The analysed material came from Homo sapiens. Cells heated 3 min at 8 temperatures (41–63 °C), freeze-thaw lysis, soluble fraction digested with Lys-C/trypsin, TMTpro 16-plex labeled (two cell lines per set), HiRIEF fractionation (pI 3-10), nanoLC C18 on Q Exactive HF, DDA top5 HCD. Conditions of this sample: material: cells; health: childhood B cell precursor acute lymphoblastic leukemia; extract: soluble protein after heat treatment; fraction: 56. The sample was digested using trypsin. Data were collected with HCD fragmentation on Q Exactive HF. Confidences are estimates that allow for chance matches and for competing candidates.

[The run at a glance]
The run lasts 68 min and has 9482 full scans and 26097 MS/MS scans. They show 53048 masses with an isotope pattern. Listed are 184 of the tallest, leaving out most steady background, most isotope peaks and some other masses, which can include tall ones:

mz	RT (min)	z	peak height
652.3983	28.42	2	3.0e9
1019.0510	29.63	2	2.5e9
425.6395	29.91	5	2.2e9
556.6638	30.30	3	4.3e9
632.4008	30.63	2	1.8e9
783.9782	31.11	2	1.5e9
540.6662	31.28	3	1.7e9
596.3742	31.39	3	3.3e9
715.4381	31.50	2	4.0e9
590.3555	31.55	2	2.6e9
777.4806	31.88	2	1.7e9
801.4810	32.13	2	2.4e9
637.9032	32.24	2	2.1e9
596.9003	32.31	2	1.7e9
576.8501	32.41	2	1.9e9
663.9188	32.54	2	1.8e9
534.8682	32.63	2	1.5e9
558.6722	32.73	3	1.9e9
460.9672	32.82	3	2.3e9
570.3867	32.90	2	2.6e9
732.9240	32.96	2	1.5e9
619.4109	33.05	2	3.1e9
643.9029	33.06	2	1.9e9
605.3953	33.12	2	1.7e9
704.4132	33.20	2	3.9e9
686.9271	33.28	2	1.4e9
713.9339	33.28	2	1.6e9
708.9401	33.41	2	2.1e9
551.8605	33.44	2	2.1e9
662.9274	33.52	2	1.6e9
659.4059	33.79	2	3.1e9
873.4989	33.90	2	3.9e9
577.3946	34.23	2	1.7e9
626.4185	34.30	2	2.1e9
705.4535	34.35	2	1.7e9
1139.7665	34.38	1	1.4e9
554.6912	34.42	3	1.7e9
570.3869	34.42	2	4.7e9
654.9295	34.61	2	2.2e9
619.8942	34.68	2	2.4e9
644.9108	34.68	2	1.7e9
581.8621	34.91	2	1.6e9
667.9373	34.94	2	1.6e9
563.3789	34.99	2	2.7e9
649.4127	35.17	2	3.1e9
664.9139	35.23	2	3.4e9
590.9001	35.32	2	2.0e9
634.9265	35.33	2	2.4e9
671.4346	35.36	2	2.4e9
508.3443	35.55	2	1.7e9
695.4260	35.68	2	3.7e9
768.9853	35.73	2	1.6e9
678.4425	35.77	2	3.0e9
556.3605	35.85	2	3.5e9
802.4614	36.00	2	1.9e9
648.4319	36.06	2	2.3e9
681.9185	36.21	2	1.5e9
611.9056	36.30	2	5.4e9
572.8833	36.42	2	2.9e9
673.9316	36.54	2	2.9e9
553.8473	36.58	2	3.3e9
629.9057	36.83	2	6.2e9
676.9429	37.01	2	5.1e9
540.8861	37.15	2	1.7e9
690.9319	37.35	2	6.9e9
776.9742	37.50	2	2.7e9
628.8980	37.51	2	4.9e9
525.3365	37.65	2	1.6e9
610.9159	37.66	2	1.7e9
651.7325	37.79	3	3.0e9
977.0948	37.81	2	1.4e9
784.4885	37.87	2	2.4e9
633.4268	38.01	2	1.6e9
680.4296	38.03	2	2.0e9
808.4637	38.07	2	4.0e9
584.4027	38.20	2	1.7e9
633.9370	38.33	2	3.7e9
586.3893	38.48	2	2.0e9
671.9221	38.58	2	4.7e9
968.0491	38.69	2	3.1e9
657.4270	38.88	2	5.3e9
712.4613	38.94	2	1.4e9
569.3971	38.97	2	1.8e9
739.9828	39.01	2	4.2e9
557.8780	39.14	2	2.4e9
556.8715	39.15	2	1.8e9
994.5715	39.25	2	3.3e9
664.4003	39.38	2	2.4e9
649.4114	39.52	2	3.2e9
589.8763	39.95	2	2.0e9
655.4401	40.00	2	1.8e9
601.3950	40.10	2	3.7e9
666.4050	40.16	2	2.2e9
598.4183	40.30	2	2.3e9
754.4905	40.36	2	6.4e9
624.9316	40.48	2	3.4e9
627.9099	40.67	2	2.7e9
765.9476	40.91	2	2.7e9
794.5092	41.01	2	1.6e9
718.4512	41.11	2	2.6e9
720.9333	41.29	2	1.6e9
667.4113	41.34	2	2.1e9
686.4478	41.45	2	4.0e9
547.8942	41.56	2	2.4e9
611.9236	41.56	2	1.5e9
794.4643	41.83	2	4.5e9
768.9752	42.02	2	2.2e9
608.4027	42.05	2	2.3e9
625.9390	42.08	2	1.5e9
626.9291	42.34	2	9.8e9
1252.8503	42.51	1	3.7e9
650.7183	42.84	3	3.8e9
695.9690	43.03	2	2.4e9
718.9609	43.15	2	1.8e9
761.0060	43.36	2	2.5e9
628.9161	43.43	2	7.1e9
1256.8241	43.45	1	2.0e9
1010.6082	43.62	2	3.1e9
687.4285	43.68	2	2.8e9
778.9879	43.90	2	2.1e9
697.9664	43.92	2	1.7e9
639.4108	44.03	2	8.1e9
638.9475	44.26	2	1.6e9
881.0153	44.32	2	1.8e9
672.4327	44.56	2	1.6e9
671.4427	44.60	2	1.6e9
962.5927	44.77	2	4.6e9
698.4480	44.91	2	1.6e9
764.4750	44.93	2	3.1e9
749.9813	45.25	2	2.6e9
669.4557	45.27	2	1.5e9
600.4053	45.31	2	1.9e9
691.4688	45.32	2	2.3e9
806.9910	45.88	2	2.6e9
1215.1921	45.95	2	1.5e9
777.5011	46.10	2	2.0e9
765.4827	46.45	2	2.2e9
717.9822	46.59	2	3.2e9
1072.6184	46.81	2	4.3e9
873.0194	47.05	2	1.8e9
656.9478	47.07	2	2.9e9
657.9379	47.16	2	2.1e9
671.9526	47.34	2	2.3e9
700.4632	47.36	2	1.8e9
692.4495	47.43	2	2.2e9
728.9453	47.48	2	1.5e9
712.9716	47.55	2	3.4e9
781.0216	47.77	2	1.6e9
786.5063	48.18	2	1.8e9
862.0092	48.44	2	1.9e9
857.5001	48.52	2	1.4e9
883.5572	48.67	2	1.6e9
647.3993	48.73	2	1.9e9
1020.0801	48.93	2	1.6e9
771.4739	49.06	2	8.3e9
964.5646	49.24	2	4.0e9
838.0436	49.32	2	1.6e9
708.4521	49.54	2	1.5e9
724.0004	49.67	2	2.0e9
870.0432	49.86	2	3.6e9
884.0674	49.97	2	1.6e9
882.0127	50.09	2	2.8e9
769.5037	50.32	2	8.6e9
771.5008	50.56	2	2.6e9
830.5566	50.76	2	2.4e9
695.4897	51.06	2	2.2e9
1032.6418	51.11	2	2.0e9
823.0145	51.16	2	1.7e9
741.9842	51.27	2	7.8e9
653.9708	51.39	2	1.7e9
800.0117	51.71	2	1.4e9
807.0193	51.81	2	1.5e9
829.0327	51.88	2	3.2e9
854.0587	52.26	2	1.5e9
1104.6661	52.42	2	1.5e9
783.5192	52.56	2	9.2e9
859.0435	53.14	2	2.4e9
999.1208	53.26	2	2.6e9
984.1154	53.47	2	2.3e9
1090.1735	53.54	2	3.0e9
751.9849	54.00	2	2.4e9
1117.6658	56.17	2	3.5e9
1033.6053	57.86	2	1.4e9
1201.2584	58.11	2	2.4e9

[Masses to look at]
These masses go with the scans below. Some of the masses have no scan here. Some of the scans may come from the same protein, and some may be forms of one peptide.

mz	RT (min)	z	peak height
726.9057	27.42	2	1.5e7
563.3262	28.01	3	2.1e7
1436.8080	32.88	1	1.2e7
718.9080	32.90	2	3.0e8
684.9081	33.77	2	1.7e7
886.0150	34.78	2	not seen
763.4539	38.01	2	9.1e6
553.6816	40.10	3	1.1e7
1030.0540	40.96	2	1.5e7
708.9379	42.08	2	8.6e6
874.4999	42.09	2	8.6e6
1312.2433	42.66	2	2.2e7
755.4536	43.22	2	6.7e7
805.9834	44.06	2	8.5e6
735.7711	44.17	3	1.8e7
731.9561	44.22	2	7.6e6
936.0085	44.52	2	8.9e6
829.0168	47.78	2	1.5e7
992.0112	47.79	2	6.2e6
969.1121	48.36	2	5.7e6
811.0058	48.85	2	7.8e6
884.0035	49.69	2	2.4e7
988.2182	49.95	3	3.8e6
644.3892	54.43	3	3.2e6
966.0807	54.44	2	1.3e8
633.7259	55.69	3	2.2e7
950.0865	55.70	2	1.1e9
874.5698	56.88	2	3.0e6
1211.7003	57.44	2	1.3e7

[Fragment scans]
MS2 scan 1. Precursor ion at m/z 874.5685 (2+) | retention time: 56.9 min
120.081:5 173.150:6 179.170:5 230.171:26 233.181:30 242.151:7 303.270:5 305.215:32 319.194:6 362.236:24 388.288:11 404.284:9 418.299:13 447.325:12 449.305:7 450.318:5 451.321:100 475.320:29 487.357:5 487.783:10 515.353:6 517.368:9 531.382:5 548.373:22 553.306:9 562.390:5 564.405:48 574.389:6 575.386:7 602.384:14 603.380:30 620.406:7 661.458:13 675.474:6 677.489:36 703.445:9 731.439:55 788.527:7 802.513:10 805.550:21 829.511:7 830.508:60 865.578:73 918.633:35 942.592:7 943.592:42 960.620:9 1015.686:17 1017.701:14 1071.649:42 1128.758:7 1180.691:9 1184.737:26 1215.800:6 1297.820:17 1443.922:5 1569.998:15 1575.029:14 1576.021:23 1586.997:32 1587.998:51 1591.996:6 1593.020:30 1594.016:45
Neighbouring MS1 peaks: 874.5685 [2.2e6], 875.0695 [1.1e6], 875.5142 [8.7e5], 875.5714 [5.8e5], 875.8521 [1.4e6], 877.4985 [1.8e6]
ID: (+304.21)-GLQQVLQLLK(+304.21) (0.99)
Annotation: 451.321 (y1) | 830.508 (b5) | 731.439 (b4) | 564.405 (y2) | 1071.649 (b7) | 943.592 (b6) | 677.489 (y3) | 918.633 (y5) | 305.215 (whole tag) | 603.380 (b3) | 475.320 (b2) | 1184.737 (b8) | 362.236 (b1) | 805.550 (y4) | 1297.820 (b9) | 1017.701 (y6) | 447.325 (a2) | 802.513 (a5) | 703.445 (a4) | 242.151 (int(LQ)) | 788.527 (y4-NH3) | 575.386 (a3)

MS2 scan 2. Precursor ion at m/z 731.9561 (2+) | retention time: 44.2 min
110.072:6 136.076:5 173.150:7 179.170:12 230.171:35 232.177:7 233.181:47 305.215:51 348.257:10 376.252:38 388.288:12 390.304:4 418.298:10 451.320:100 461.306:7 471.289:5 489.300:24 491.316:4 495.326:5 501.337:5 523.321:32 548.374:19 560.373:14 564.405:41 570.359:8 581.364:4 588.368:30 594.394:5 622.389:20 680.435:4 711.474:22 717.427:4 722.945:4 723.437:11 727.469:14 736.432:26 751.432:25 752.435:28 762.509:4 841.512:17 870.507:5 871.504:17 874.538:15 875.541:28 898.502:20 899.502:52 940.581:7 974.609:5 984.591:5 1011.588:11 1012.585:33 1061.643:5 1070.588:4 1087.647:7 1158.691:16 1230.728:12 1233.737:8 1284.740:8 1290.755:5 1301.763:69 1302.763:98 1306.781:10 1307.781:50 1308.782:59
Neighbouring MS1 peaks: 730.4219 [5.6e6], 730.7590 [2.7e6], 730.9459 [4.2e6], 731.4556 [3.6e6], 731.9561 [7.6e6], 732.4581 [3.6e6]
ID: (+304.21)-AFVNYLK(+304.21) (0.90)
Annotation: 451.320 (y1) | 899.502 (b5) | 305.215 (whole tag) | 564.405 (y2) | 376.252 (b1) | 1012.585 (b6) | 523.321 (b2) | 736.432 (b4) | 622.389 (b3) | 841.512 (y4) | 871.504 (a5) | 727.469 (y3) | 723.437 (parent-NH3++) | 348.257 (a1) | 1087.647 (y6) | 940.581 (y5) | 984.591 (a6) | 594.394 (a3) | 495.326 (a2) | 136.076 (imm Y) | 722.945 (parent-H2O++)

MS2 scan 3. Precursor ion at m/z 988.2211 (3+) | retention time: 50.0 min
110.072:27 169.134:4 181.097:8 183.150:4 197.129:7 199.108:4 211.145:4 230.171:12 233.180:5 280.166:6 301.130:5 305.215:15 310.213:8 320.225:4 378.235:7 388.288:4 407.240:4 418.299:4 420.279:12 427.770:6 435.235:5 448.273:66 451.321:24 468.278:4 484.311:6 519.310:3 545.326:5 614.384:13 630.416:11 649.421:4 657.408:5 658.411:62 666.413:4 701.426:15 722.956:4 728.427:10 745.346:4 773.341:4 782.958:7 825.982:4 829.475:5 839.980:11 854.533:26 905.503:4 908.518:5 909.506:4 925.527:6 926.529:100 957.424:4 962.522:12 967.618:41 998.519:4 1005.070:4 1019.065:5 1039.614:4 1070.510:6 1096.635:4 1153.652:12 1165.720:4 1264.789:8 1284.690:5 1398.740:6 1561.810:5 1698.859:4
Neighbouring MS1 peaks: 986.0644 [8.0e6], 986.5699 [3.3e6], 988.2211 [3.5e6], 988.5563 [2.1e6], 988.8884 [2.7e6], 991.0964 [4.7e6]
ID: (+304.21)-E(+14.02)PIPVLPTVHYNMGGIPTNYK(+304.21) (0.90)
Annotation: 926.529 (y5) | 448.273 (b1) | 658.411 (b3) | 967.618 (b6) | 110.072 (imm H) | 854.533 (b5) | 451.321 (y1) | 305.215 (whole tag) | 701.426 (b10++) | 614.384 (y2) | 1153.652 (y8) | 420.279 (a1) | 962.522 (b15++) | 630.416 (a3) | 839.980 (b12++) | 728.427 (y3) | 310.213 (int(IPV)) | 1264.789 (b9) | 181.097 (int(PT-H2O)) | 197.129 (int(PV)) | 782.958 (b11++) | 1398.740 (y10) | 908.518 (y5-H2O) | 545.326 (b2) | 301.130 (int(HY)) | 435.235 (int(PTVH)) | 829.475 (y4) | 1019.065 (b16++) | 1561.810 (y11) | 1284.690 (y9) | 909.506 (y5-NH3) | 1096.635 (y7) | 998.519 (y15++) | 199.108 (int(PT)) | 1698.859 (y12) | 169.134 (int(PV-CO)) | 905.503 (b13++) | 211.145 (int(PI)) | 183.150 (int(PI-CO)) | 1039.614 (y6) | 1165.720 (b8)

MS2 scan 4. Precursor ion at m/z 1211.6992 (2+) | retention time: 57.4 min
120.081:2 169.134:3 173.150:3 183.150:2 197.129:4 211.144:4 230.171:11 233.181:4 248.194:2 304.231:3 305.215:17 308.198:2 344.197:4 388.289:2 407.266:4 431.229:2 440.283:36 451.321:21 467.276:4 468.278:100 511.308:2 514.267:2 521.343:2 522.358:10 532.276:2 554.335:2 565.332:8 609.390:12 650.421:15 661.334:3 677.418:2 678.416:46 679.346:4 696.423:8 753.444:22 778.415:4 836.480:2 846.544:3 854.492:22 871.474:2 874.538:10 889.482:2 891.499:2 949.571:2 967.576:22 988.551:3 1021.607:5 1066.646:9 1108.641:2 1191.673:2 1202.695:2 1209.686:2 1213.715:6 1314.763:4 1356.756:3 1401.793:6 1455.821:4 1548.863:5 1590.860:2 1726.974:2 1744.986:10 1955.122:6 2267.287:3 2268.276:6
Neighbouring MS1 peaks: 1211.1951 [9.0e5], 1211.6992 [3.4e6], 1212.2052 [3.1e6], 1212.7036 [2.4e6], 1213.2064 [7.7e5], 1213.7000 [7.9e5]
ID: (+304.21)-YPLPVFSTFVLTGSSAK(+304.21) (0.99)
Annotation: 468.278 (b1) | 678.416 (b3) | 440.283 (a1) | 967.576 (y7) | 753.444 (y5) | 854.492 (y6) | 451.321 (y1) | 305.215 (whole tag) | 650.421 (a3) | 609.390 (y3) | 522.358 (y2) | 1744.986 (y14) | 874.538 (b5) | 1066.646 (y8) | 565.332 (b2) | 696.423 (y4) | 1955.122 (y16) | 1401.793 (y11) | 1213.715 (y9) | 1548.863 (y12) | 1021.607 (b6) | 197.129 (int(PV)) | 344.197 (int(PVF)) | 1314.763 (y10) | 1455.821 (b10) | 679.346 (int(PVFSTF)) | 211.144 (int(PL)) | 407.266 (int(PLPV)) | 846.544 (a5) | 169.134 (int(PV-CO)) | 1356.756 (b9) | 431.229 (int(PVFS)) | 183.150 (int(PL-CO)) | 554.335 (int(PLPVF)) | 1108.641 (b7) | 1191.673 (b8-H2O) | 120.081 (imm F) | 1726.974 (b13) | 1202.695 (parent-H2O++) | 532.276 (int(PVFST)) | 308.198 (int(PLP)) | 949.571 (y7-H2O) | 836.480 (y6-H2O) | 1209.686 (b8)

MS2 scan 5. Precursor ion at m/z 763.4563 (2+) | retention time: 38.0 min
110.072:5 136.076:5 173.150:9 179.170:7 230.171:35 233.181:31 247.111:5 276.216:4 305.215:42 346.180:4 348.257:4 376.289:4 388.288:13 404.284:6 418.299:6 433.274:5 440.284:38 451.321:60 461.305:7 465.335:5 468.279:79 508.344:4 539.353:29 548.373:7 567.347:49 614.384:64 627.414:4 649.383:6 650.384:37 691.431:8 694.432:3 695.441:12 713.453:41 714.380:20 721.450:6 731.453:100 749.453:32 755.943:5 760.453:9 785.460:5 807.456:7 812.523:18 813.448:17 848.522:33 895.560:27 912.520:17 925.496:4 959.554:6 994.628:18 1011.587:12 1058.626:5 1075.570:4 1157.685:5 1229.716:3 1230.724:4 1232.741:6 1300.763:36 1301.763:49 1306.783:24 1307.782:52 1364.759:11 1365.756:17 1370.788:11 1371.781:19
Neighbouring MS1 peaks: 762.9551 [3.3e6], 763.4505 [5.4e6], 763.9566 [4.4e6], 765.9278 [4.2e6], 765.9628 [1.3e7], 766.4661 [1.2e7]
ID: (+304.21)-YVM(+15.99)VVYK(+304.21) (0.90)
Annotation: 731.453 (parent-CH4SO++) | 468.279 (b1) | 614.384 (y2) | 451.321 (y1) | 567.347 (b2) | 305.215 (whole tag) | 713.453 (y3) | 440.284 (a1) | 650.384 (b3-CH4SO) | 848.522 (b5-CH4SO) | 749.453 (b4-CH4SO) | 539.353 (a2) | 895.560 (y5-CH4SO) | 714.380 (b3) | 812.523 (y4) | 994.628 (y6-CH4SO) | 912.520 (b5) | 813.448 (b4) | 1011.587 (b6-CH4SO) | 695.441 (y3-H2O) | 959.554 (y5) | 136.076 (imm Y) | 785.460 (a4) | 1058.626 (y6) | 346.180 (int(VM(+15.99)V))

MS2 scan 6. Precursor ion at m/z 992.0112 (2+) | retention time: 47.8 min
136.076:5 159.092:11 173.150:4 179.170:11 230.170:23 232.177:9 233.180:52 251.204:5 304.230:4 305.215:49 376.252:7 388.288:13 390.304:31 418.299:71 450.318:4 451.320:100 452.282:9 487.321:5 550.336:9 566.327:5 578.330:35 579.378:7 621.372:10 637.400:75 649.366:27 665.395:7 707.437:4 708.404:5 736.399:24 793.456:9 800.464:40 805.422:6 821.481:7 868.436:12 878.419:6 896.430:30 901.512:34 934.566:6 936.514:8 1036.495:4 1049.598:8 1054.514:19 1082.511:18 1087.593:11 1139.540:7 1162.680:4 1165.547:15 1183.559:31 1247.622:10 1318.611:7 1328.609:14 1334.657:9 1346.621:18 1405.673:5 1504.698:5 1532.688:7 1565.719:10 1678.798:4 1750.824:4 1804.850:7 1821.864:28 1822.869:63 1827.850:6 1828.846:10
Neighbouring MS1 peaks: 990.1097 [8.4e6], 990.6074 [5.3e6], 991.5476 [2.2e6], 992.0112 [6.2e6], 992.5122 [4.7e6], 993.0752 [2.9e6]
ID: (+304.21)-LC(+57.02)ASC(+57.02)WTYWK(+304.21) (0.99)
Annotation: 451.320 (y1) | 637.400 (y2) | 418.299 (b1) | 305.215 (whole tag) | 800.464 (y3) | 578.330 (b2) | 901.512 (y4) | 390.304 (a1) | 1183.559 (b7) | 896.430 (b5) | 649.366 (b3) | 736.399 (b4) | 1054.514 (a6) | 1082.511 (b6) | 1346.621 (b8) | 1165.547 (b7-H2O) | 1328.609 (b8-H2O) | 868.436 (a5) | 1087.593 (y5) | 159.092 (imm W) | 621.372 (a3) | 1247.622 (y6) | 1565.719 (y9) | 1334.657 (y7) | 550.336 (a2) | 1532.688 (b9) | 878.419 (b5-H2O) | 136.076 (imm Y) | 708.404 (a4) | 1504.698 (a9)

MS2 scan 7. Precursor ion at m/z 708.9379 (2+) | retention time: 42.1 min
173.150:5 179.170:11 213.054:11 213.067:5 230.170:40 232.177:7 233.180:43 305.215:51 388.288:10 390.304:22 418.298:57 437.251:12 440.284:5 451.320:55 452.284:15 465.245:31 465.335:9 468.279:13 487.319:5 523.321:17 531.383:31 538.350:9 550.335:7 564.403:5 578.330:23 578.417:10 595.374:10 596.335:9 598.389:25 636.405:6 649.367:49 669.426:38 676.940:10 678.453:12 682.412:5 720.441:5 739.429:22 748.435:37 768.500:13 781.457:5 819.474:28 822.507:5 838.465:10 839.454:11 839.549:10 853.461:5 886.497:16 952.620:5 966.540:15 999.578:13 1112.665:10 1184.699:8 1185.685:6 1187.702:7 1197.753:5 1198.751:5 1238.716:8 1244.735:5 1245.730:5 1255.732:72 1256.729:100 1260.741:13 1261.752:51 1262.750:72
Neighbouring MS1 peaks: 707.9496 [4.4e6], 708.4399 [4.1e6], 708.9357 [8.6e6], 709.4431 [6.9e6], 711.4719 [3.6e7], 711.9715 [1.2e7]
ID: (+304.21)-LLFGSGSK(+304.21) (0.99)
Annotation: 418.298 (b1) | 451.320 (y1) | 305.215 (whole tag) | 531.383 (b2) | 390.304 (a1) | 739.429 (y5) | 886.497 (y6) | 999.578 (y7) | 678.453 (b3) | 595.374 (y3) | 538.350 (y2) | 822.507 (b5) | 682.412 (y4)

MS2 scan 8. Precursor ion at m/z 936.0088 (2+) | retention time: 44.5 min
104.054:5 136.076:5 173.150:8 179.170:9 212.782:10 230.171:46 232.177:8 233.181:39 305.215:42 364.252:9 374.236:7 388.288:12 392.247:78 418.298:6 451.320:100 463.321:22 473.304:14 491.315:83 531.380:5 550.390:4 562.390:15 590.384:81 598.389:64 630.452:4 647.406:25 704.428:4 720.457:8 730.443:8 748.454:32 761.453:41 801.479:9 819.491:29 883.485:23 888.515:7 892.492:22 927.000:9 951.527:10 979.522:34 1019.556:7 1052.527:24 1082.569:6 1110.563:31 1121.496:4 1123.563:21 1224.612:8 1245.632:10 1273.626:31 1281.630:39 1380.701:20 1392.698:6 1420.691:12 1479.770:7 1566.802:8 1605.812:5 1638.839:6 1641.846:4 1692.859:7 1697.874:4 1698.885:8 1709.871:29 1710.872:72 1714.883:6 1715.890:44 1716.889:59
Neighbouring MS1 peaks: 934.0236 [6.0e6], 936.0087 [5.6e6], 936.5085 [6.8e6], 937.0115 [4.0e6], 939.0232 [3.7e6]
ID: (+304.21)-SVVGTAC(+57.02)MYFK(+304.21) (0.99)
Annotation: 451.320 (y1) | 491.315 (b2) | 590.384 (b3) | 392.247 (b1) | 598.389 (y2) | 305.215 (whole tag) | 761.453 (y3) | 1281.630 (y8) | 979.522 (b7) | 748.454 (b5) | 1110.563 (b8) | 1273.626 (b9) | 819.491 (b6) | 647.406 (b4) | 1052.527 (y5) | 892.492 (y4) | 463.321 (a2) | 1123.563 (y6) | 1380.701 (y9) | 562.390 (a3) | 473.304 (b2-H2O) | 1420.691 (b10) | 1245.632 (a9) | 951.527 (a7) | 364.252 (a1) | 801.479 (b6-H2O) | 927.000 (parent-H2O++) | 1224.612 (y7) | 720.457 (a5) | 730.443 (b5-H2O) | 1479.770 (y10) | 1082.569 (a8) | 1392.698 (a10) | 136.076 (imm Y) | 104.054 (imm M)

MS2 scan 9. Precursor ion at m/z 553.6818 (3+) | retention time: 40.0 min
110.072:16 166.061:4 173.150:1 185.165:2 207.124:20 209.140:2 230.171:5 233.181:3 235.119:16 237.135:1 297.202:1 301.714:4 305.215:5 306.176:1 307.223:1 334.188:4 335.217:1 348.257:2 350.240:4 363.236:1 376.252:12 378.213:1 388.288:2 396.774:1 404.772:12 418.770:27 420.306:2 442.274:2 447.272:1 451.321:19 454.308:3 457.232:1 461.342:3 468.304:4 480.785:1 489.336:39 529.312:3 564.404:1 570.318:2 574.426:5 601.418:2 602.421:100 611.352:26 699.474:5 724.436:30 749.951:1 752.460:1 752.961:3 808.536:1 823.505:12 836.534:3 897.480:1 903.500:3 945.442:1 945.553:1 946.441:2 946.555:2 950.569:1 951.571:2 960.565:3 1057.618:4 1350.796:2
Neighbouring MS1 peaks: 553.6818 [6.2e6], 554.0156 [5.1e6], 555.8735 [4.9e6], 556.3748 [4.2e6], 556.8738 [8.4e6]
ID: (+304.21)-ALLPHVLC(+57.02)K(+304.21) (0.99)
Annotation: 602.421 (b3) | 489.336 (b2) | 724.436 (y3) | 418.770 (b5++) | 611.352 (y2) | 207.124 (int(PH-CO)) | 451.321 (y1) | 110.072 (imm H) | 235.119 (int(PH)) | 823.505 (y4) | 376.252 (b1) | 305.215 (whole tag) | 699.474 (b4) | 574.426 (a3) | 468.304 (b6++) | 1057.618 (y6) | 334.188 (int(PHV)) | 836.534 (b5) | 461.342 (a2) | 529.312 (y6++) | 960.565 (y5) | 348.257 (a1) | 209.140 (int(HV-CO)) | 237.135 (int(HV)) | 306.176 (y2++) | 447.272 (int(LPHV)) | 480.785 (y5++) | 808.536 (a5)

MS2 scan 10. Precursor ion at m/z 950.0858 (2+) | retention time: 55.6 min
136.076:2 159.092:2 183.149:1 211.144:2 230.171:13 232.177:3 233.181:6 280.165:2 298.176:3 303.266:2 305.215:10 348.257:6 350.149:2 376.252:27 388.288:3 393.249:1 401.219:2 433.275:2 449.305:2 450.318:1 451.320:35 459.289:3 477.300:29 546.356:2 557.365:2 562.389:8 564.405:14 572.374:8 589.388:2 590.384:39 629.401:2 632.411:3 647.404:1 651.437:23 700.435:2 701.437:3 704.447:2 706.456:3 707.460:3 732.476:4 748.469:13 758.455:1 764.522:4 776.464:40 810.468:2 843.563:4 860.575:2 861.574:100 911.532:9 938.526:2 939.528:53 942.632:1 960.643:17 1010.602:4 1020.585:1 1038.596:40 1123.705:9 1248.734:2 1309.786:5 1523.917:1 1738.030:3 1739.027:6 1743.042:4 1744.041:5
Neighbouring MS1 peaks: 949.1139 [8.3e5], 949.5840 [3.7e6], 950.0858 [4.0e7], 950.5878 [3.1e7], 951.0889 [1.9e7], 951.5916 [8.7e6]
ID: (+304.21)-ATLWYVPLSLK(+304.21) (0.99)
Annotation: 861.574 (y5) | 939.528 (b5) | 1038.596 (b6) | 776.464 (b4) | 590.384 (b3) | 451.320 (y1) | 477.300 (b2) | 376.252 (b1) | 651.437 (y3) | 960.643 (y6) | 564.405 (y2) | 748.469 (a4) | 305.215 (whole tag) | 911.532 (a5) | 1123.705 (y7) | 562.389 (a3) | 572.374 (b3-H2O) | 348.257 (a1) | 1309.786 (y8) | 764.522 (y4) | 843.563 (y5-H2O) | 1010.602 (a6) | 459.289 (b2-H2O) | 298.176 (int(PLS)) | 159.092 (imm W) | 1248.734 (b8) | 136.076 (imm Y) | 449.305 (a2) | 280.165 (int(PLS-H2O)) | 401.219 (int(TLW)) | 211.144 (int(PL)) | 350.149 (int(WY)) | 183.149 (int(PL-CO)) | 1523.917 (y10) | 1020.585 (b6-H2O) | 942.632 (y6-H2O) | 758.455 (b4-H2O)

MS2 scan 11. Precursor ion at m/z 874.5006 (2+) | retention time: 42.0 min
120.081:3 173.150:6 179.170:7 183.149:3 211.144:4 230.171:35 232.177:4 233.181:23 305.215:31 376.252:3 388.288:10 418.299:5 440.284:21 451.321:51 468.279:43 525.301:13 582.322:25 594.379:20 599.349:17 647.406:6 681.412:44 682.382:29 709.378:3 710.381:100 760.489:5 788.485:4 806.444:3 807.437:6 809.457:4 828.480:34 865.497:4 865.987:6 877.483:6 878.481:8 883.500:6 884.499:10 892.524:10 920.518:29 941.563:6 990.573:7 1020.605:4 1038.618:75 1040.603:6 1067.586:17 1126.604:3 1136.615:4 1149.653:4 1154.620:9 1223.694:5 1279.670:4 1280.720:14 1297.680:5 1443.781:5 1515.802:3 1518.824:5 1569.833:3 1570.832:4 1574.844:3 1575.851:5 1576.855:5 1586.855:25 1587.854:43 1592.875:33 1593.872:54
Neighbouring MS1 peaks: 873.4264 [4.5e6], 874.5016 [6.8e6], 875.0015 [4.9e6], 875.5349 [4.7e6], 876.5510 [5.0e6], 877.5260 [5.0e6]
ID: (+304.21)-YGGQPLFSE(+14.02)K(+304.21) (0.90)
Annotation: 710.381 (b4) | 1038.618 (y6) | 451.321 (y1) | 681.412 (y3) | 468.279 (b1) | 828.480 (y4) | 305.215 (whole tag) | 682.382 (a4) | 920.518 (b6) | 582.322 (b3) | 440.284 (a1) | 594.379 (y2) | 1067.586 (b7) | 1280.720 (y9) | 525.301 (b2) | 892.524 (a6) | 1154.620 (b8) | 807.437 (b5) | 865.987 (parent-NH3++) | 941.563 (y5) | 1297.680 (b9) | 1223.694 (y8) | 1279.670 (b9-H2O) | 865.497 (parent-H2O++) | 1136.615 (b8-H2O) | 1020.605 (y6-H2O) | 211.144 (int(PL)) | 1149.653 (y7-NH3) | 183.149 (int(PL-CO)) | 120.081 (imm F)

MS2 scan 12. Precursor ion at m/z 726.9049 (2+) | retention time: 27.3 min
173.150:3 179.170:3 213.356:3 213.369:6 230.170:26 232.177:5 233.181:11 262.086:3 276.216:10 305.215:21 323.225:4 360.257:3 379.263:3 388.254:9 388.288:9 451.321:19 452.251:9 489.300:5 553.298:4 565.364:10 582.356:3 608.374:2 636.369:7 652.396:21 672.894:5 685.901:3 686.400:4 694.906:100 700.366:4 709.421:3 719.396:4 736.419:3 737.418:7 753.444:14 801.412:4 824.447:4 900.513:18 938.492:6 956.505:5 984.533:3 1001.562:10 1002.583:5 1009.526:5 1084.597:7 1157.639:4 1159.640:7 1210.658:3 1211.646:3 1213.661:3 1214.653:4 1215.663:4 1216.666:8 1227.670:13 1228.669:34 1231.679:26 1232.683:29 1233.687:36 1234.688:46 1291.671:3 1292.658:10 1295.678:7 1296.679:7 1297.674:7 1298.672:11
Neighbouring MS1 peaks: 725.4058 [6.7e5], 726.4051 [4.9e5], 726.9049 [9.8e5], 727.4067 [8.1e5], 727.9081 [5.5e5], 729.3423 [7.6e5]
ID: (+304.21)-M(+15.99)TFTSNK(+304.21) (0.99)
Annotation: 694.906 (parent-CH4SO++) | 305.215 (whole tag) | 652.396 (y3) | 451.321 (y1) | 900.513 (y5) | 753.444 (y4) | 1001.562 (y6) | 565.364 (y2) | 452.251 (b1) | 737.418 (b4-CH4SO) | 636.369 (b3-CH4SO) | 938.492 (b6-CH4SO) | 489.300 (b2-CH4SO) | 700.366 (b3) | 801.412 (b4) | 553.298 (b2) | 824.447 (b5-CH4SO) | 984.533 (y6-NH3) | 736.419 (y4-NH3)

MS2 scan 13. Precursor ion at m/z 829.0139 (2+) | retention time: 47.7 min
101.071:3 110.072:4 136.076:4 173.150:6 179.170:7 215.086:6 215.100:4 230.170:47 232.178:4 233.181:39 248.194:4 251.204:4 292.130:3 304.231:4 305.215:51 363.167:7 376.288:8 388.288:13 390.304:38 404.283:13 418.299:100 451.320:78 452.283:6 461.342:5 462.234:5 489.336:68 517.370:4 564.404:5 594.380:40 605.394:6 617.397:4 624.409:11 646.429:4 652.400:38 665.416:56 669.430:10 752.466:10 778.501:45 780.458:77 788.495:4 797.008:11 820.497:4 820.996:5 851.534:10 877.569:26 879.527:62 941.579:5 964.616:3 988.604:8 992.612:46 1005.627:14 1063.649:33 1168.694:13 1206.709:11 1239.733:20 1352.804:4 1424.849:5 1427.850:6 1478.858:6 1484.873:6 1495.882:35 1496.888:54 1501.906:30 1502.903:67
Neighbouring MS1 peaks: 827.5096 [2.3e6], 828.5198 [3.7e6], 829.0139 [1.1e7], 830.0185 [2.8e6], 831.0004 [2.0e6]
ID: (+304.21)-LAYQVLAE(+14.02)K(+304.21) (0.90)
Annotation: 418.299 (b1) | 451.320 (y1) | 780.458 (b4) | 489.336 (b2) | 879.527 (b5) | 665.416 (y3) | 305.215 (whole tag) | 992.612 (b6) | 778.501 (y4) | 594.380 (y2) | 390.304 (a1) | 652.400 (b3) | 1063.649 (b7) | 877.569 (y5) | 1239.733 (y8) | 1005.627 (y6) | 1168.694 (y7) | 1206.709 (b8) | 624.409 (a3) | 851.534 (a5) | 752.466 (a4) | 988.604 (y6-NH3) | 363.167 (int(AYQ)) | 461.342 (a2) | 462.234 (int(AYQV)) | 820.996 (parent-NH3++ isotope) | 136.076 (imm Y) | 820.497 (parent-NH3++) | 101.071 (imm Q) | 292.130 (int(YQ)) | 964.616 (a6)

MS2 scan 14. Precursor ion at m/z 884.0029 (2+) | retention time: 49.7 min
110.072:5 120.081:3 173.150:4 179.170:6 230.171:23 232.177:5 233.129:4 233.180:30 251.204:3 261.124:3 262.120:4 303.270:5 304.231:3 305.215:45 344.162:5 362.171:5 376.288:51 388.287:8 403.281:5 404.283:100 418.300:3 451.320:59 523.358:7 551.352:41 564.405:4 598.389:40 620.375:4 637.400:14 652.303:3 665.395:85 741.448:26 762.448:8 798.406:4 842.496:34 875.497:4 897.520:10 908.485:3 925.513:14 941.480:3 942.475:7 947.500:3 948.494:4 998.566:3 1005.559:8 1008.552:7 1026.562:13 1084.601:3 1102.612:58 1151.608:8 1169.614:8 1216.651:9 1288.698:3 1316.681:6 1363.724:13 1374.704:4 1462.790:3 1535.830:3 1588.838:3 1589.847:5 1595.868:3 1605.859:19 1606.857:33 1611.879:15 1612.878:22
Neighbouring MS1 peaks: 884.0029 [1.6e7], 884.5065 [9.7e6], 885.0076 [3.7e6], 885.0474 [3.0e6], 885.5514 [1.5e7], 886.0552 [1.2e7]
ID: (+304.21)-VFNPYTE(+14.02)FK(+304.21) (0.90)
Annotation: 404.283 (b1) | 665.395 (b3) | 451.320 (y1) | 1102.612 (y6) | 376.288 (a1) | 305.215 (whole tag) | 551.352 (b2) | 598.389 (y2) | 842.496 (y4) | 741.448 (y3) | 925.513 (b5) | 637.400 (a3) | 1363.724 (y8) | 1026.562 (b6) | 897.520 (a5) | 1216.651 (y7) | 762.448 (b4) | 1169.614 (b7) | 1005.559 (y5) | 1151.608 (b7-H2O) | 523.358 (a2) | 1008.552 (b6-H2O) | 1316.681 (b8) | 362.171 (int(PYT)) | 344.162 (int(PYT-H2O)) | 875.497 (parent-NH3++) | 233.129 (int(PY-CO)) | 262.120 (int(FN)) | 652.303 (int(PYTE(+14.02)F)) | 261.124 (int(PY)) | 120.081 (imm F) | 1084.601 (y6-H2O) | 1288.698 (a8) | 908.485 (b5-NH3) | 998.566 (a6)

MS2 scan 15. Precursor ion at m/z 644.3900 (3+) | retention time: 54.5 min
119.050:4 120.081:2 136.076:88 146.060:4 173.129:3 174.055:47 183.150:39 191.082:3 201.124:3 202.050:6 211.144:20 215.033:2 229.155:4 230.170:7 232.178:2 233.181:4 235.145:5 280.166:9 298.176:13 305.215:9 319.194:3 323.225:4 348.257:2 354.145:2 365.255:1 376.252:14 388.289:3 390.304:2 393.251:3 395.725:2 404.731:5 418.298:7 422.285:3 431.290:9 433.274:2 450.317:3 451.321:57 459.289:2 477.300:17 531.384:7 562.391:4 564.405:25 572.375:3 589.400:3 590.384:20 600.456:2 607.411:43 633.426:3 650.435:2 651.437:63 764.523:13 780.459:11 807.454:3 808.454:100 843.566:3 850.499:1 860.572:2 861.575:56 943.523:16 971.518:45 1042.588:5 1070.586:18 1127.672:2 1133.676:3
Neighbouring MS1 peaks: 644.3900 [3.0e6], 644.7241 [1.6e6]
Relative to scan 10, this peptide measures about 31.99 Da heavier. Recurring here: scan 10's b1, b2, b3, y1, y2, y3, y4 and y5. Shifted by that mass: that scan's b4 to 808.454, b5 to 971.518, b6 to 1070.586.
ID: (+304.21)-ATLW(+31.99)YVPLSLK(+304.21) (0.90)
Annotation: 808.454 (b4) | 136.076 (imm Y) | 651.437 (y3) | 451.321 (y1) | 861.575 (y5) | 971.518 (b5) | 183.150 (int(PL-CO)) | 564.405 (y2) | 211.144 (int(PL)) | 590.384 (b3) | 1070.586 (b6) | 477.300 (b2) | 943.523 (a5) | 376.252 (b1) | 298.176 (int(PLS)) | 764.523 (y4) | 780.459 (a4) | 280.166 (int(PLS-H2O)) | 305.215 (whole tag) | 431.290 (y5++) | 1042.588 (a6) | 562.391 (a3) | 422.285 (y5-H2O++) | 173.129 (int(LS-CO)) | 572.375 (b3-H2O) | 633.426 (y3-H2O) | 201.124 (int(LS)) | 843.566 (y5-H2O) | 348.257 (a1) | 459.289 (b2-H2O)

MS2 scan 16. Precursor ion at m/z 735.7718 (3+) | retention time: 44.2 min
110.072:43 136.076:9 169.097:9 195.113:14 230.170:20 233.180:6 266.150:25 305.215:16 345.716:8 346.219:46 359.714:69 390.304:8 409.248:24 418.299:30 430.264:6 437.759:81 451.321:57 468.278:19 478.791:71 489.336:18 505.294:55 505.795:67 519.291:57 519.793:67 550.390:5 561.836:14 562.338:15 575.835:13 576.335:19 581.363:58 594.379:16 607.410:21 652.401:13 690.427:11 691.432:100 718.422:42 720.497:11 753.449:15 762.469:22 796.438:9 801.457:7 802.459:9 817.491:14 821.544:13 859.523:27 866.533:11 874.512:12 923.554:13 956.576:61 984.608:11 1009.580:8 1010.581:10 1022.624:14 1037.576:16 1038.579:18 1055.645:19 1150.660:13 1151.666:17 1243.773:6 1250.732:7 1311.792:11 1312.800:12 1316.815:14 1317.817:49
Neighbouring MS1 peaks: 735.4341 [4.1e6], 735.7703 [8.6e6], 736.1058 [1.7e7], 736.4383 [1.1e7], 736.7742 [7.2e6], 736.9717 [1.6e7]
ID: (+304.21)-YLHVGYIVPPAPE(+14.02)K(+304.21) (0.90)
Annotation: 691.432 (y3) | 437.759 (b5++) | 478.791 (y6++) | 359.714 (b3++) | 519.793 (b6++ isotope) | 956.576 (y6) | 581.363 (b2) | 519.291 (b6++) | 451.321 (y1) | 346.219 (y3++) | 110.072 (imm H) | 718.422 (b3) | 859.523 (y5) | 266.150 (int(PPA)) | 409.248 (b4++) | 762.469 (y4) | 468.278 (b1) | 1055.645 (y7) | 1038.579 (b6 isotope) | 1151.666 (b7 isotope) | 594.379 (y2) | 1037.576 (b6) | 305.215 (whole tag) | 817.491 (b4) | 195.113 (int(PP)) | 575.835 (b7++) | 1150.660 (b7) | 874.512 (b5) | 690.427 (a3) | 1010.581 (a6 isotope) | 136.076 (imm Y) | 169.097 (int(PA)) | 1009.580 (a6) | 430.264 (y5++)

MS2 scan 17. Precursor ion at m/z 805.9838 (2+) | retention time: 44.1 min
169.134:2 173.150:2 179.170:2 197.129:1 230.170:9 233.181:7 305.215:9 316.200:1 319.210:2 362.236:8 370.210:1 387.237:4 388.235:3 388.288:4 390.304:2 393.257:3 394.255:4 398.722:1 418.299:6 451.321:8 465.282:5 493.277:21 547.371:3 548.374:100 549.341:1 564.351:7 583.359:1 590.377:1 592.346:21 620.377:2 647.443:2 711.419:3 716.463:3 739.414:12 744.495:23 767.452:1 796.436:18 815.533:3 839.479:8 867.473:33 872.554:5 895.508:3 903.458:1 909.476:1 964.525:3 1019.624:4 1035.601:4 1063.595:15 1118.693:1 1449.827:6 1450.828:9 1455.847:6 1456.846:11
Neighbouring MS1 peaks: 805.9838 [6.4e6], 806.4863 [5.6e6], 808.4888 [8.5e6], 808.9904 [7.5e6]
ID: (+304.21)-GMVFGAPVPK(+304.21) (0.99)
Annotation: 548.374 (y2) | 867.473 (b6) | 744.495 (y4) | 592.346 (b3) | 493.277 (b2) | 796.436 (b5) | 1063.595 (b8) | 739.414 (b4) | 305.215 (whole tag) | 451.321 (y1) | 362.236 (b1) | 839.479 (a6) | 564.351 (a3) | 465.282 (a2) | 872.554 (y6) | 1019.624 (y7) | 1035.601 (a8) | 711.419 (a4) | 964.525 (b7) | 815.533 (y5) | 647.443 (y3) | 169.134 (int(PV-CO)) | 197.129 (int(PV)) | 1118.693 (y8)

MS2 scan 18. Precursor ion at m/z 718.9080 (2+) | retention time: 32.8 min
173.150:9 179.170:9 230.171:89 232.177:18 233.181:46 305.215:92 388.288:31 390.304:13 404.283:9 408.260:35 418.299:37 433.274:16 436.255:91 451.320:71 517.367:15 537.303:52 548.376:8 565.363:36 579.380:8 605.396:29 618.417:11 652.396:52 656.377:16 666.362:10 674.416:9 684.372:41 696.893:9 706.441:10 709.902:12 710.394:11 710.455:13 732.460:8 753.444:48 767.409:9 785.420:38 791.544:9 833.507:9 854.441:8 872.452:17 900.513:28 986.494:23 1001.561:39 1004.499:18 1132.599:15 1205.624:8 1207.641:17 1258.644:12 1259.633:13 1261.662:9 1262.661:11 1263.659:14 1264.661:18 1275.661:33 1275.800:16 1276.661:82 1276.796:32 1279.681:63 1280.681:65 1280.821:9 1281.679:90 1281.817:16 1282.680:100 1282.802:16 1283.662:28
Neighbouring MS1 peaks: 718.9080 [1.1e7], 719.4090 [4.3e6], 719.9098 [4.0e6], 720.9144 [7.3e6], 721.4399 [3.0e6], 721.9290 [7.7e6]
Compared with scan 12, the neutral mass is about 15.99 Da lighter. Shared peaks include that scan's y1, y2, y3, y4, y5 and y6. Shifted by that mass: that scan's b1 to 436.255, b2 to 537.303, b3 to 684.372, b4 to 785.420.
ID: (+304.21)-MTFTSNK(+304.21) (0.99)
Annotation: 305.215 (whole tag) | 436.255 (b1) | 451.320 (y1) | 537.303 (b2) | 652.396 (y3) | 753.444 (y4) | 684.372 (b3) | 1001.561 (y6) | 785.420 (b4) | 565.363 (y2) | 408.260 (a1) | 900.513 (y5) | 986.494 (b6) | 872.452 (b5) | 656.377 (a3) | 709.902 (parent-H2O++) | 710.394 (parent-NH3++) | 666.362 (b3-H2O) | 767.409 (b4-H2O) | 854.441 (b5-H2O)

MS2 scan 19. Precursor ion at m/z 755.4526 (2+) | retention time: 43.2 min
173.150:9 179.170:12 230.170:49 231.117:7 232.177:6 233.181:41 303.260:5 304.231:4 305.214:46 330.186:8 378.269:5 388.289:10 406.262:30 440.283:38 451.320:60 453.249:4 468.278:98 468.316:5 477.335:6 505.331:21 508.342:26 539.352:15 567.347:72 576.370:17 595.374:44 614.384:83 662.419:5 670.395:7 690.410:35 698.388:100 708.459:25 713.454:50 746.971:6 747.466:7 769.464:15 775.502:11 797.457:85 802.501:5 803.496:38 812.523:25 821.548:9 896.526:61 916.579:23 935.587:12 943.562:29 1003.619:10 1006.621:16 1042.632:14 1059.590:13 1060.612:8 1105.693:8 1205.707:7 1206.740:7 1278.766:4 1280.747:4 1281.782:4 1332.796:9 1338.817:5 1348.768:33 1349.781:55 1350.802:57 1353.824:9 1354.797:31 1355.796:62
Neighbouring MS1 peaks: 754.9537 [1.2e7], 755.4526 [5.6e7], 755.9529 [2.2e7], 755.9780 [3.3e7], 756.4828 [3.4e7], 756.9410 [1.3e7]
Compared with scan 5, this peptide measures about 16.01 Da lighter. Shared peaks include scan 5's b1, b2, y1, y2, y3 and y4. Moved by the same mass: scan 5's b3 to 698.388, b4 to 797.457, b5 to 896.526, y5 to 943.562, y6 to 1042.632.
ID: (+304.21)-YVMVVYK(+304.21) (0.99)
Annotation: 698.388 (b3) | 468.278 (b1) | 797.457 (b4) | 614.384 (y2) | 567.347 (b2) | 896.526 (b5) | 451.320 (y1) | 713.454 (y3) | 305.214 (whole tag) | 440.283 (a1) | 943.562 (y5) | 812.523 (y4) | 539.352 (a2) | 769.464 (a4) | 1042.632 (y6) | 1059.590 (b6) | 330.186 (int(VMV)) | 670.395 (a3) | 231.117 (int(VM))

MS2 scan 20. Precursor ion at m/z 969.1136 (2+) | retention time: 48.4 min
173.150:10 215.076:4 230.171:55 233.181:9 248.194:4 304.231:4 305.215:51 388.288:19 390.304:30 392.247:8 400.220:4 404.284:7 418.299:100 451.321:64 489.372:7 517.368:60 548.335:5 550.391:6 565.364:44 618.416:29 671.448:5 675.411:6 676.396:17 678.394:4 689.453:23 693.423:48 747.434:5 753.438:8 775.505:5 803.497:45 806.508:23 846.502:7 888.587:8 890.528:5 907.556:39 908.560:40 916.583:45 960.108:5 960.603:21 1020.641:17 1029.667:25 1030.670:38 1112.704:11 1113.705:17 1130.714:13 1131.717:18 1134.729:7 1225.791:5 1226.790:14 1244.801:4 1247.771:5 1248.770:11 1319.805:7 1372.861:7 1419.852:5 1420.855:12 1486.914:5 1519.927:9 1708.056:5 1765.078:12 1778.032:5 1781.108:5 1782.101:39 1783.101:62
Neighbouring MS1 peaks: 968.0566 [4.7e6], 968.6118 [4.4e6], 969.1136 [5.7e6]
ID: (+304.21)-LVTANLITIQNK(+304.21) at M+1 (0.99)
Annotation: 418.299 (b1) | 451.321 (y1) | 517.368 (b2) | 305.215 (whole tag) | 693.423 (y3) | 916.583 (b6) | 803.497 (b5) | 565.364 (y2) | 908.560 (y5 isotope) | 907.556 (y5) | 1030.670 (b7 isotope) | 390.304 (a1) | 618.416 (b3) | 1029.667 (b7) | 689.453 (b4) | 806.508 (y4) | 1131.717 (b8 isotope) | 1020.641 (y6) | 676.396 (y3-NH3) | 1113.705 (b8-H2O isotope) | 1226.790 (b9-H2O isotope) | 1130.714 (b8) | 1420.855 (y10 isotope) | 1248.770 (y8 isotope) | 1112.704 (b8-H2O) | 888.587 (a6) | 489.372 (a2) | 675.411 (y3-H2O) | 1225.791 (b9-H2O) | 1247.771 (y8) | 1419.852 (y10) | 890.528 (y5-NH3) | 775.505 (a5) | 548.335 (y2-NH3) | 671.448 (b4-H2O) | 400.220 (int(TANL))

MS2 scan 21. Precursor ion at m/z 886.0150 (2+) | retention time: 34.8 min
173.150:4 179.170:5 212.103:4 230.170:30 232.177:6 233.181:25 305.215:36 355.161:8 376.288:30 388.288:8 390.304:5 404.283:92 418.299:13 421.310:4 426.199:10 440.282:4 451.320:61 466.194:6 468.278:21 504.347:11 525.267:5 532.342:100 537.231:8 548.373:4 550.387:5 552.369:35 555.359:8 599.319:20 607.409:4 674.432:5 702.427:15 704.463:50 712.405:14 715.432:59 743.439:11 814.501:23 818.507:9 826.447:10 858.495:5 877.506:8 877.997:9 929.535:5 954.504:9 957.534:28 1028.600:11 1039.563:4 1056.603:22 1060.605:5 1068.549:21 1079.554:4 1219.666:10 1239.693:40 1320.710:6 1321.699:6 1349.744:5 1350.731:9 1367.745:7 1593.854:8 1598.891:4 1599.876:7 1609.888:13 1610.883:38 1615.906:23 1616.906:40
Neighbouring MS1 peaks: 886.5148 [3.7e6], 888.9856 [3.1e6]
ID: (+304.21)-VQPNE(+14.02)AVYTK(+304.21) (0.90)
Annotation: 532.342 (b2) | 404.283 (b1) | 451.320 (y1) | 715.432 (y3) | 1239.693 (y8) | 305.215 (whole tag) | 552.369 (y2) | 376.288 (a1) | 957.534 (b6) | 814.501 (y4) | 1056.603 (b7) | 504.347 (a2) | 1028.600 (y6) | 743.439 (b4) | 426.199 (int(PNE(+14.02)A)) | 1219.666 (b8) | 1350.731 (y9-NH3) | 355.161 (int(PNE(+14.02))) | 877.506 (parent-NH3++) | 1367.745 (y9) | 1320.710 (b9) | 525.267 (int(PNE(+14.02)AV)) | 929.535 (a6) | 1349.744 (y9-H2O) | 212.103 (int(PN))

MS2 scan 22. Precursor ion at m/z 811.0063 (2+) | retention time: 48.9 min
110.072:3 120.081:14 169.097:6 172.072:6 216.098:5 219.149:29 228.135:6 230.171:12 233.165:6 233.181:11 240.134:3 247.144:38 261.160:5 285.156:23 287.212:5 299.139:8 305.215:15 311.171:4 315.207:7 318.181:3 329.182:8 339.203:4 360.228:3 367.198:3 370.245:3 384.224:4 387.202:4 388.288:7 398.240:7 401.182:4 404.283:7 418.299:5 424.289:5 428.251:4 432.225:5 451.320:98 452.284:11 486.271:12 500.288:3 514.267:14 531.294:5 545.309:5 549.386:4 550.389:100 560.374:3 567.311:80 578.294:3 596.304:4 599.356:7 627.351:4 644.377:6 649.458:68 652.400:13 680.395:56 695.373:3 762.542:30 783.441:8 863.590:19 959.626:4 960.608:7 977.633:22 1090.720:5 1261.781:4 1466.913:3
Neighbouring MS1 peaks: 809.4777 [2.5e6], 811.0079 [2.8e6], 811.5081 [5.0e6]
ID: VFIGNLNTLVVK(+304.21) (0.99)
Annotation: 550.389 (y2) | 451.320 (y1) | 649.458 (y3) | 247.144 (b2) | 762.542 (y4) | 219.149 (a2) | 285.156 (int(IGN)) | 977.633 (y6) | 863.590 (y5) | 305.215 (whole tag) | 120.081 (imm F) | 514.267 (b5-NH3) | 329.182 (int(LNT)) | 960.608 (y6-NH3) | 398.240 (int(IGNL)) | 172.072 (int(GN)) | 228.135 (int(NL)) | 644.377 (b6) | 233.165 (int(FI-CO)) | 432.225 (int(FIGN)) | 531.294 (b5) | 1090.720 (y7) | 216.098 (int(NT)) | 261.160 (int(FI)) | 311.171 (int(LNT-H2O)) | 428.251 (int(NTLV)) | 627.351 (b6-NH3) | 959.626 (y6-H2O) | 1261.781 (y9) | 360.228 (b3) | 318.181 (int(FIG))

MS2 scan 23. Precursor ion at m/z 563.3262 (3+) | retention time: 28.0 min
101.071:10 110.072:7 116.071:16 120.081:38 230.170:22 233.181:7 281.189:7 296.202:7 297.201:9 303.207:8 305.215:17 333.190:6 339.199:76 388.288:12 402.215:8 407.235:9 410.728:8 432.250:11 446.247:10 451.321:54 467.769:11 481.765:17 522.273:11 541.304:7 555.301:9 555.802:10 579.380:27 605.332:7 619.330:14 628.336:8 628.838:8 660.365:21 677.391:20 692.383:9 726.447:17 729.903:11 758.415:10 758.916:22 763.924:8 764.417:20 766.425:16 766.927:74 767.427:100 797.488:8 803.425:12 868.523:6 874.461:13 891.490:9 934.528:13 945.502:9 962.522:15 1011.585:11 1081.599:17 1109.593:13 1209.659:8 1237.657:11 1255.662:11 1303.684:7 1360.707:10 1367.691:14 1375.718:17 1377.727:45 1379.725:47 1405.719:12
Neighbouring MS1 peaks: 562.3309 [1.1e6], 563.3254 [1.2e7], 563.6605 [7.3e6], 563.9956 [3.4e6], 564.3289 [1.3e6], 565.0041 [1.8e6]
ID: (+304.21)-RTDE(+14.02)AAFQK(+304.21) (0.90)
Annotation: 339.199 (b3++) | 451.321 (y1) | 120.081 (imm F) | 579.380 (y2) | 660.365 (b3-NH3) | 677.391 (b3) | 481.765 (b6++) | 305.215 (whole tag) | 1081.599 (a7) | 726.447 (y3) | 962.522 (b6) | 619.330 (b8++) | 874.461 (b5-NH3) | 1109.593 (b7) | 934.528 (a6) | 803.425 (b4-NH3) | 1237.657 (b8) | 1011.585 (y6) | 446.247 (b5++) | 555.802 (b7++ isotope) | 101.071 (imm Q) | 945.502 (b6-NH3) | 555.301 (b7++) | 891.490 (b5) | 410.728 (b4++) | 797.488 (y4) | 1209.659 (a8) | 402.215 (b4-NH3++) | 605.332 (y8-H2O++) | 868.523 (y5)

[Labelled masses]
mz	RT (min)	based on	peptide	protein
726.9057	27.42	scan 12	(+304.21)-M(+15.99)TFTSNK(+304.21)	ACOT7 (or a close relative)
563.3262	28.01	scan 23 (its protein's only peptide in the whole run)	(+304.21)-RTDE(+14.02)AAFQK(+304.21)	S100A4 (rests on one peptide)
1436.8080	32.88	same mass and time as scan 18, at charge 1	(+304.21)-MTFTSNK(+304.21)	ACOT7 (or a close relative)
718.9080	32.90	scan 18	(+304.21)-MTFTSNK(+304.21)	ACOT7 (or a close relative)
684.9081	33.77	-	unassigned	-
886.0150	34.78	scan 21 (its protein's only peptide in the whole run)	(+304.21)-VQPNE(+14.02)AVYTK(+304.21)	G6PD (rests on one peptide)
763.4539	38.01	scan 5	(+304.21)-YVM(+15.99)VVYK(+304.21)	NCAPG
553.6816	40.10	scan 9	(+304.21)-ALLPHVLC(+57.02)K(+304.21)	HNRNPUL2
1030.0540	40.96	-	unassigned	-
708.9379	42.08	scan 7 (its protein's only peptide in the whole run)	(+304.21)-LLFGSGSK(+304.21)	SMG6 (rests on one peptide)
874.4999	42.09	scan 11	(+304.21)-YGGQPLFSE(+14.02)K(+304.21)	HNRNPUL2
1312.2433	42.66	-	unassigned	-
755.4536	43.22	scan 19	(+304.21)-YVMVVYK(+304.21)	NCAPG
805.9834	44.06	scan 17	(+304.21)-GMVFGAPVPK(+304.21)	SMCHD1
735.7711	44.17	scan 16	(+304.21)-YLHVGYIVPPAPE(+14.02)K(+304.21)	SNX2
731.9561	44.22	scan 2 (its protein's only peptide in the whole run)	(+304.21)-AFVNYLK(+304.21)	MED31 (rests on one peptide)
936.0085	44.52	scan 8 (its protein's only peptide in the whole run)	(+304.21)-SVVGTAC(+57.02)MYFK(+304.21)	CCNH (rests on one peptide)
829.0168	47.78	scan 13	(+304.21)-LAYQVLAE(+14.02)K(+304.21)	NCAPG
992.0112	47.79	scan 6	(+304.21)-LC(+57.02)ASC(+57.02)WTYWK(+304.21)	MTA1
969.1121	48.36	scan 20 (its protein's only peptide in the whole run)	(+304.21)-LVTANLITIQNK(+304.21) at M+1	AS3MT (rests on one peptide)
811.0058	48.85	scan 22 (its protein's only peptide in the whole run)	VFIGNLNTLVVK(+304.21)	HNRNPCL1 (or a close relative) (rests on one peptide)
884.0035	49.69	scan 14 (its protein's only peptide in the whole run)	(+304.21)-VFNPYTE(+14.02)FK(+304.21)	EFHD2 (rests on one peptide)
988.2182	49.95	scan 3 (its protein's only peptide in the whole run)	(+304.21)-E(+14.02)PIPVLPTVHYNMGGIPTNYK(+304.21)	SDHA (rests on one peptide)
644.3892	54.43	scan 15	(+304.21)-ATLW(+31.99)YVPLSLK(+304.21)	ACOT7
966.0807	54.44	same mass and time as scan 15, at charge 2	(+304.21)-ATLW(+31.99)YVPLSLK(+304.21)	ACOT7
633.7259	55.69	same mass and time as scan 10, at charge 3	(+304.21)-ATLWYVPLSLK(+304.21)	ACOT7
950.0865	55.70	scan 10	(+304.21)-ATLWYVPLSLK(+304.21)	ACOT7
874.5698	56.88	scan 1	(+304.21)-GLQQVLQLLK(+304.21)	TNPO2
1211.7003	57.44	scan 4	(+304.21)-YPLPVFSTFVLTGSSAK(+304.21)	DENND4C

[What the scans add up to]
- Scans 5, 13 and 19: 2 peptides of Condensin complex subunit 3 (NCAPG, Q9BPX3). These scans cover residues 54-60 and 227-235 of its 1015 residues.
- Scans 9 and 11: 2 peptides of Heterogeneous nuclear ribonucleoprotein U-like protein 2 (HNRNPUL2, Q1KMD3). These scans cover residues 264-273 and 398-406 of its 747 residues.
- Scans 10, 12, 15 and 18: 2 peptides of Cytosolic acyl coenzyme A thioester hydrolase (ACOT7, O00154). These scans cover residues 158-168 and 296-302 of its 380 residues. 1 of the peptides could also come from a close relative.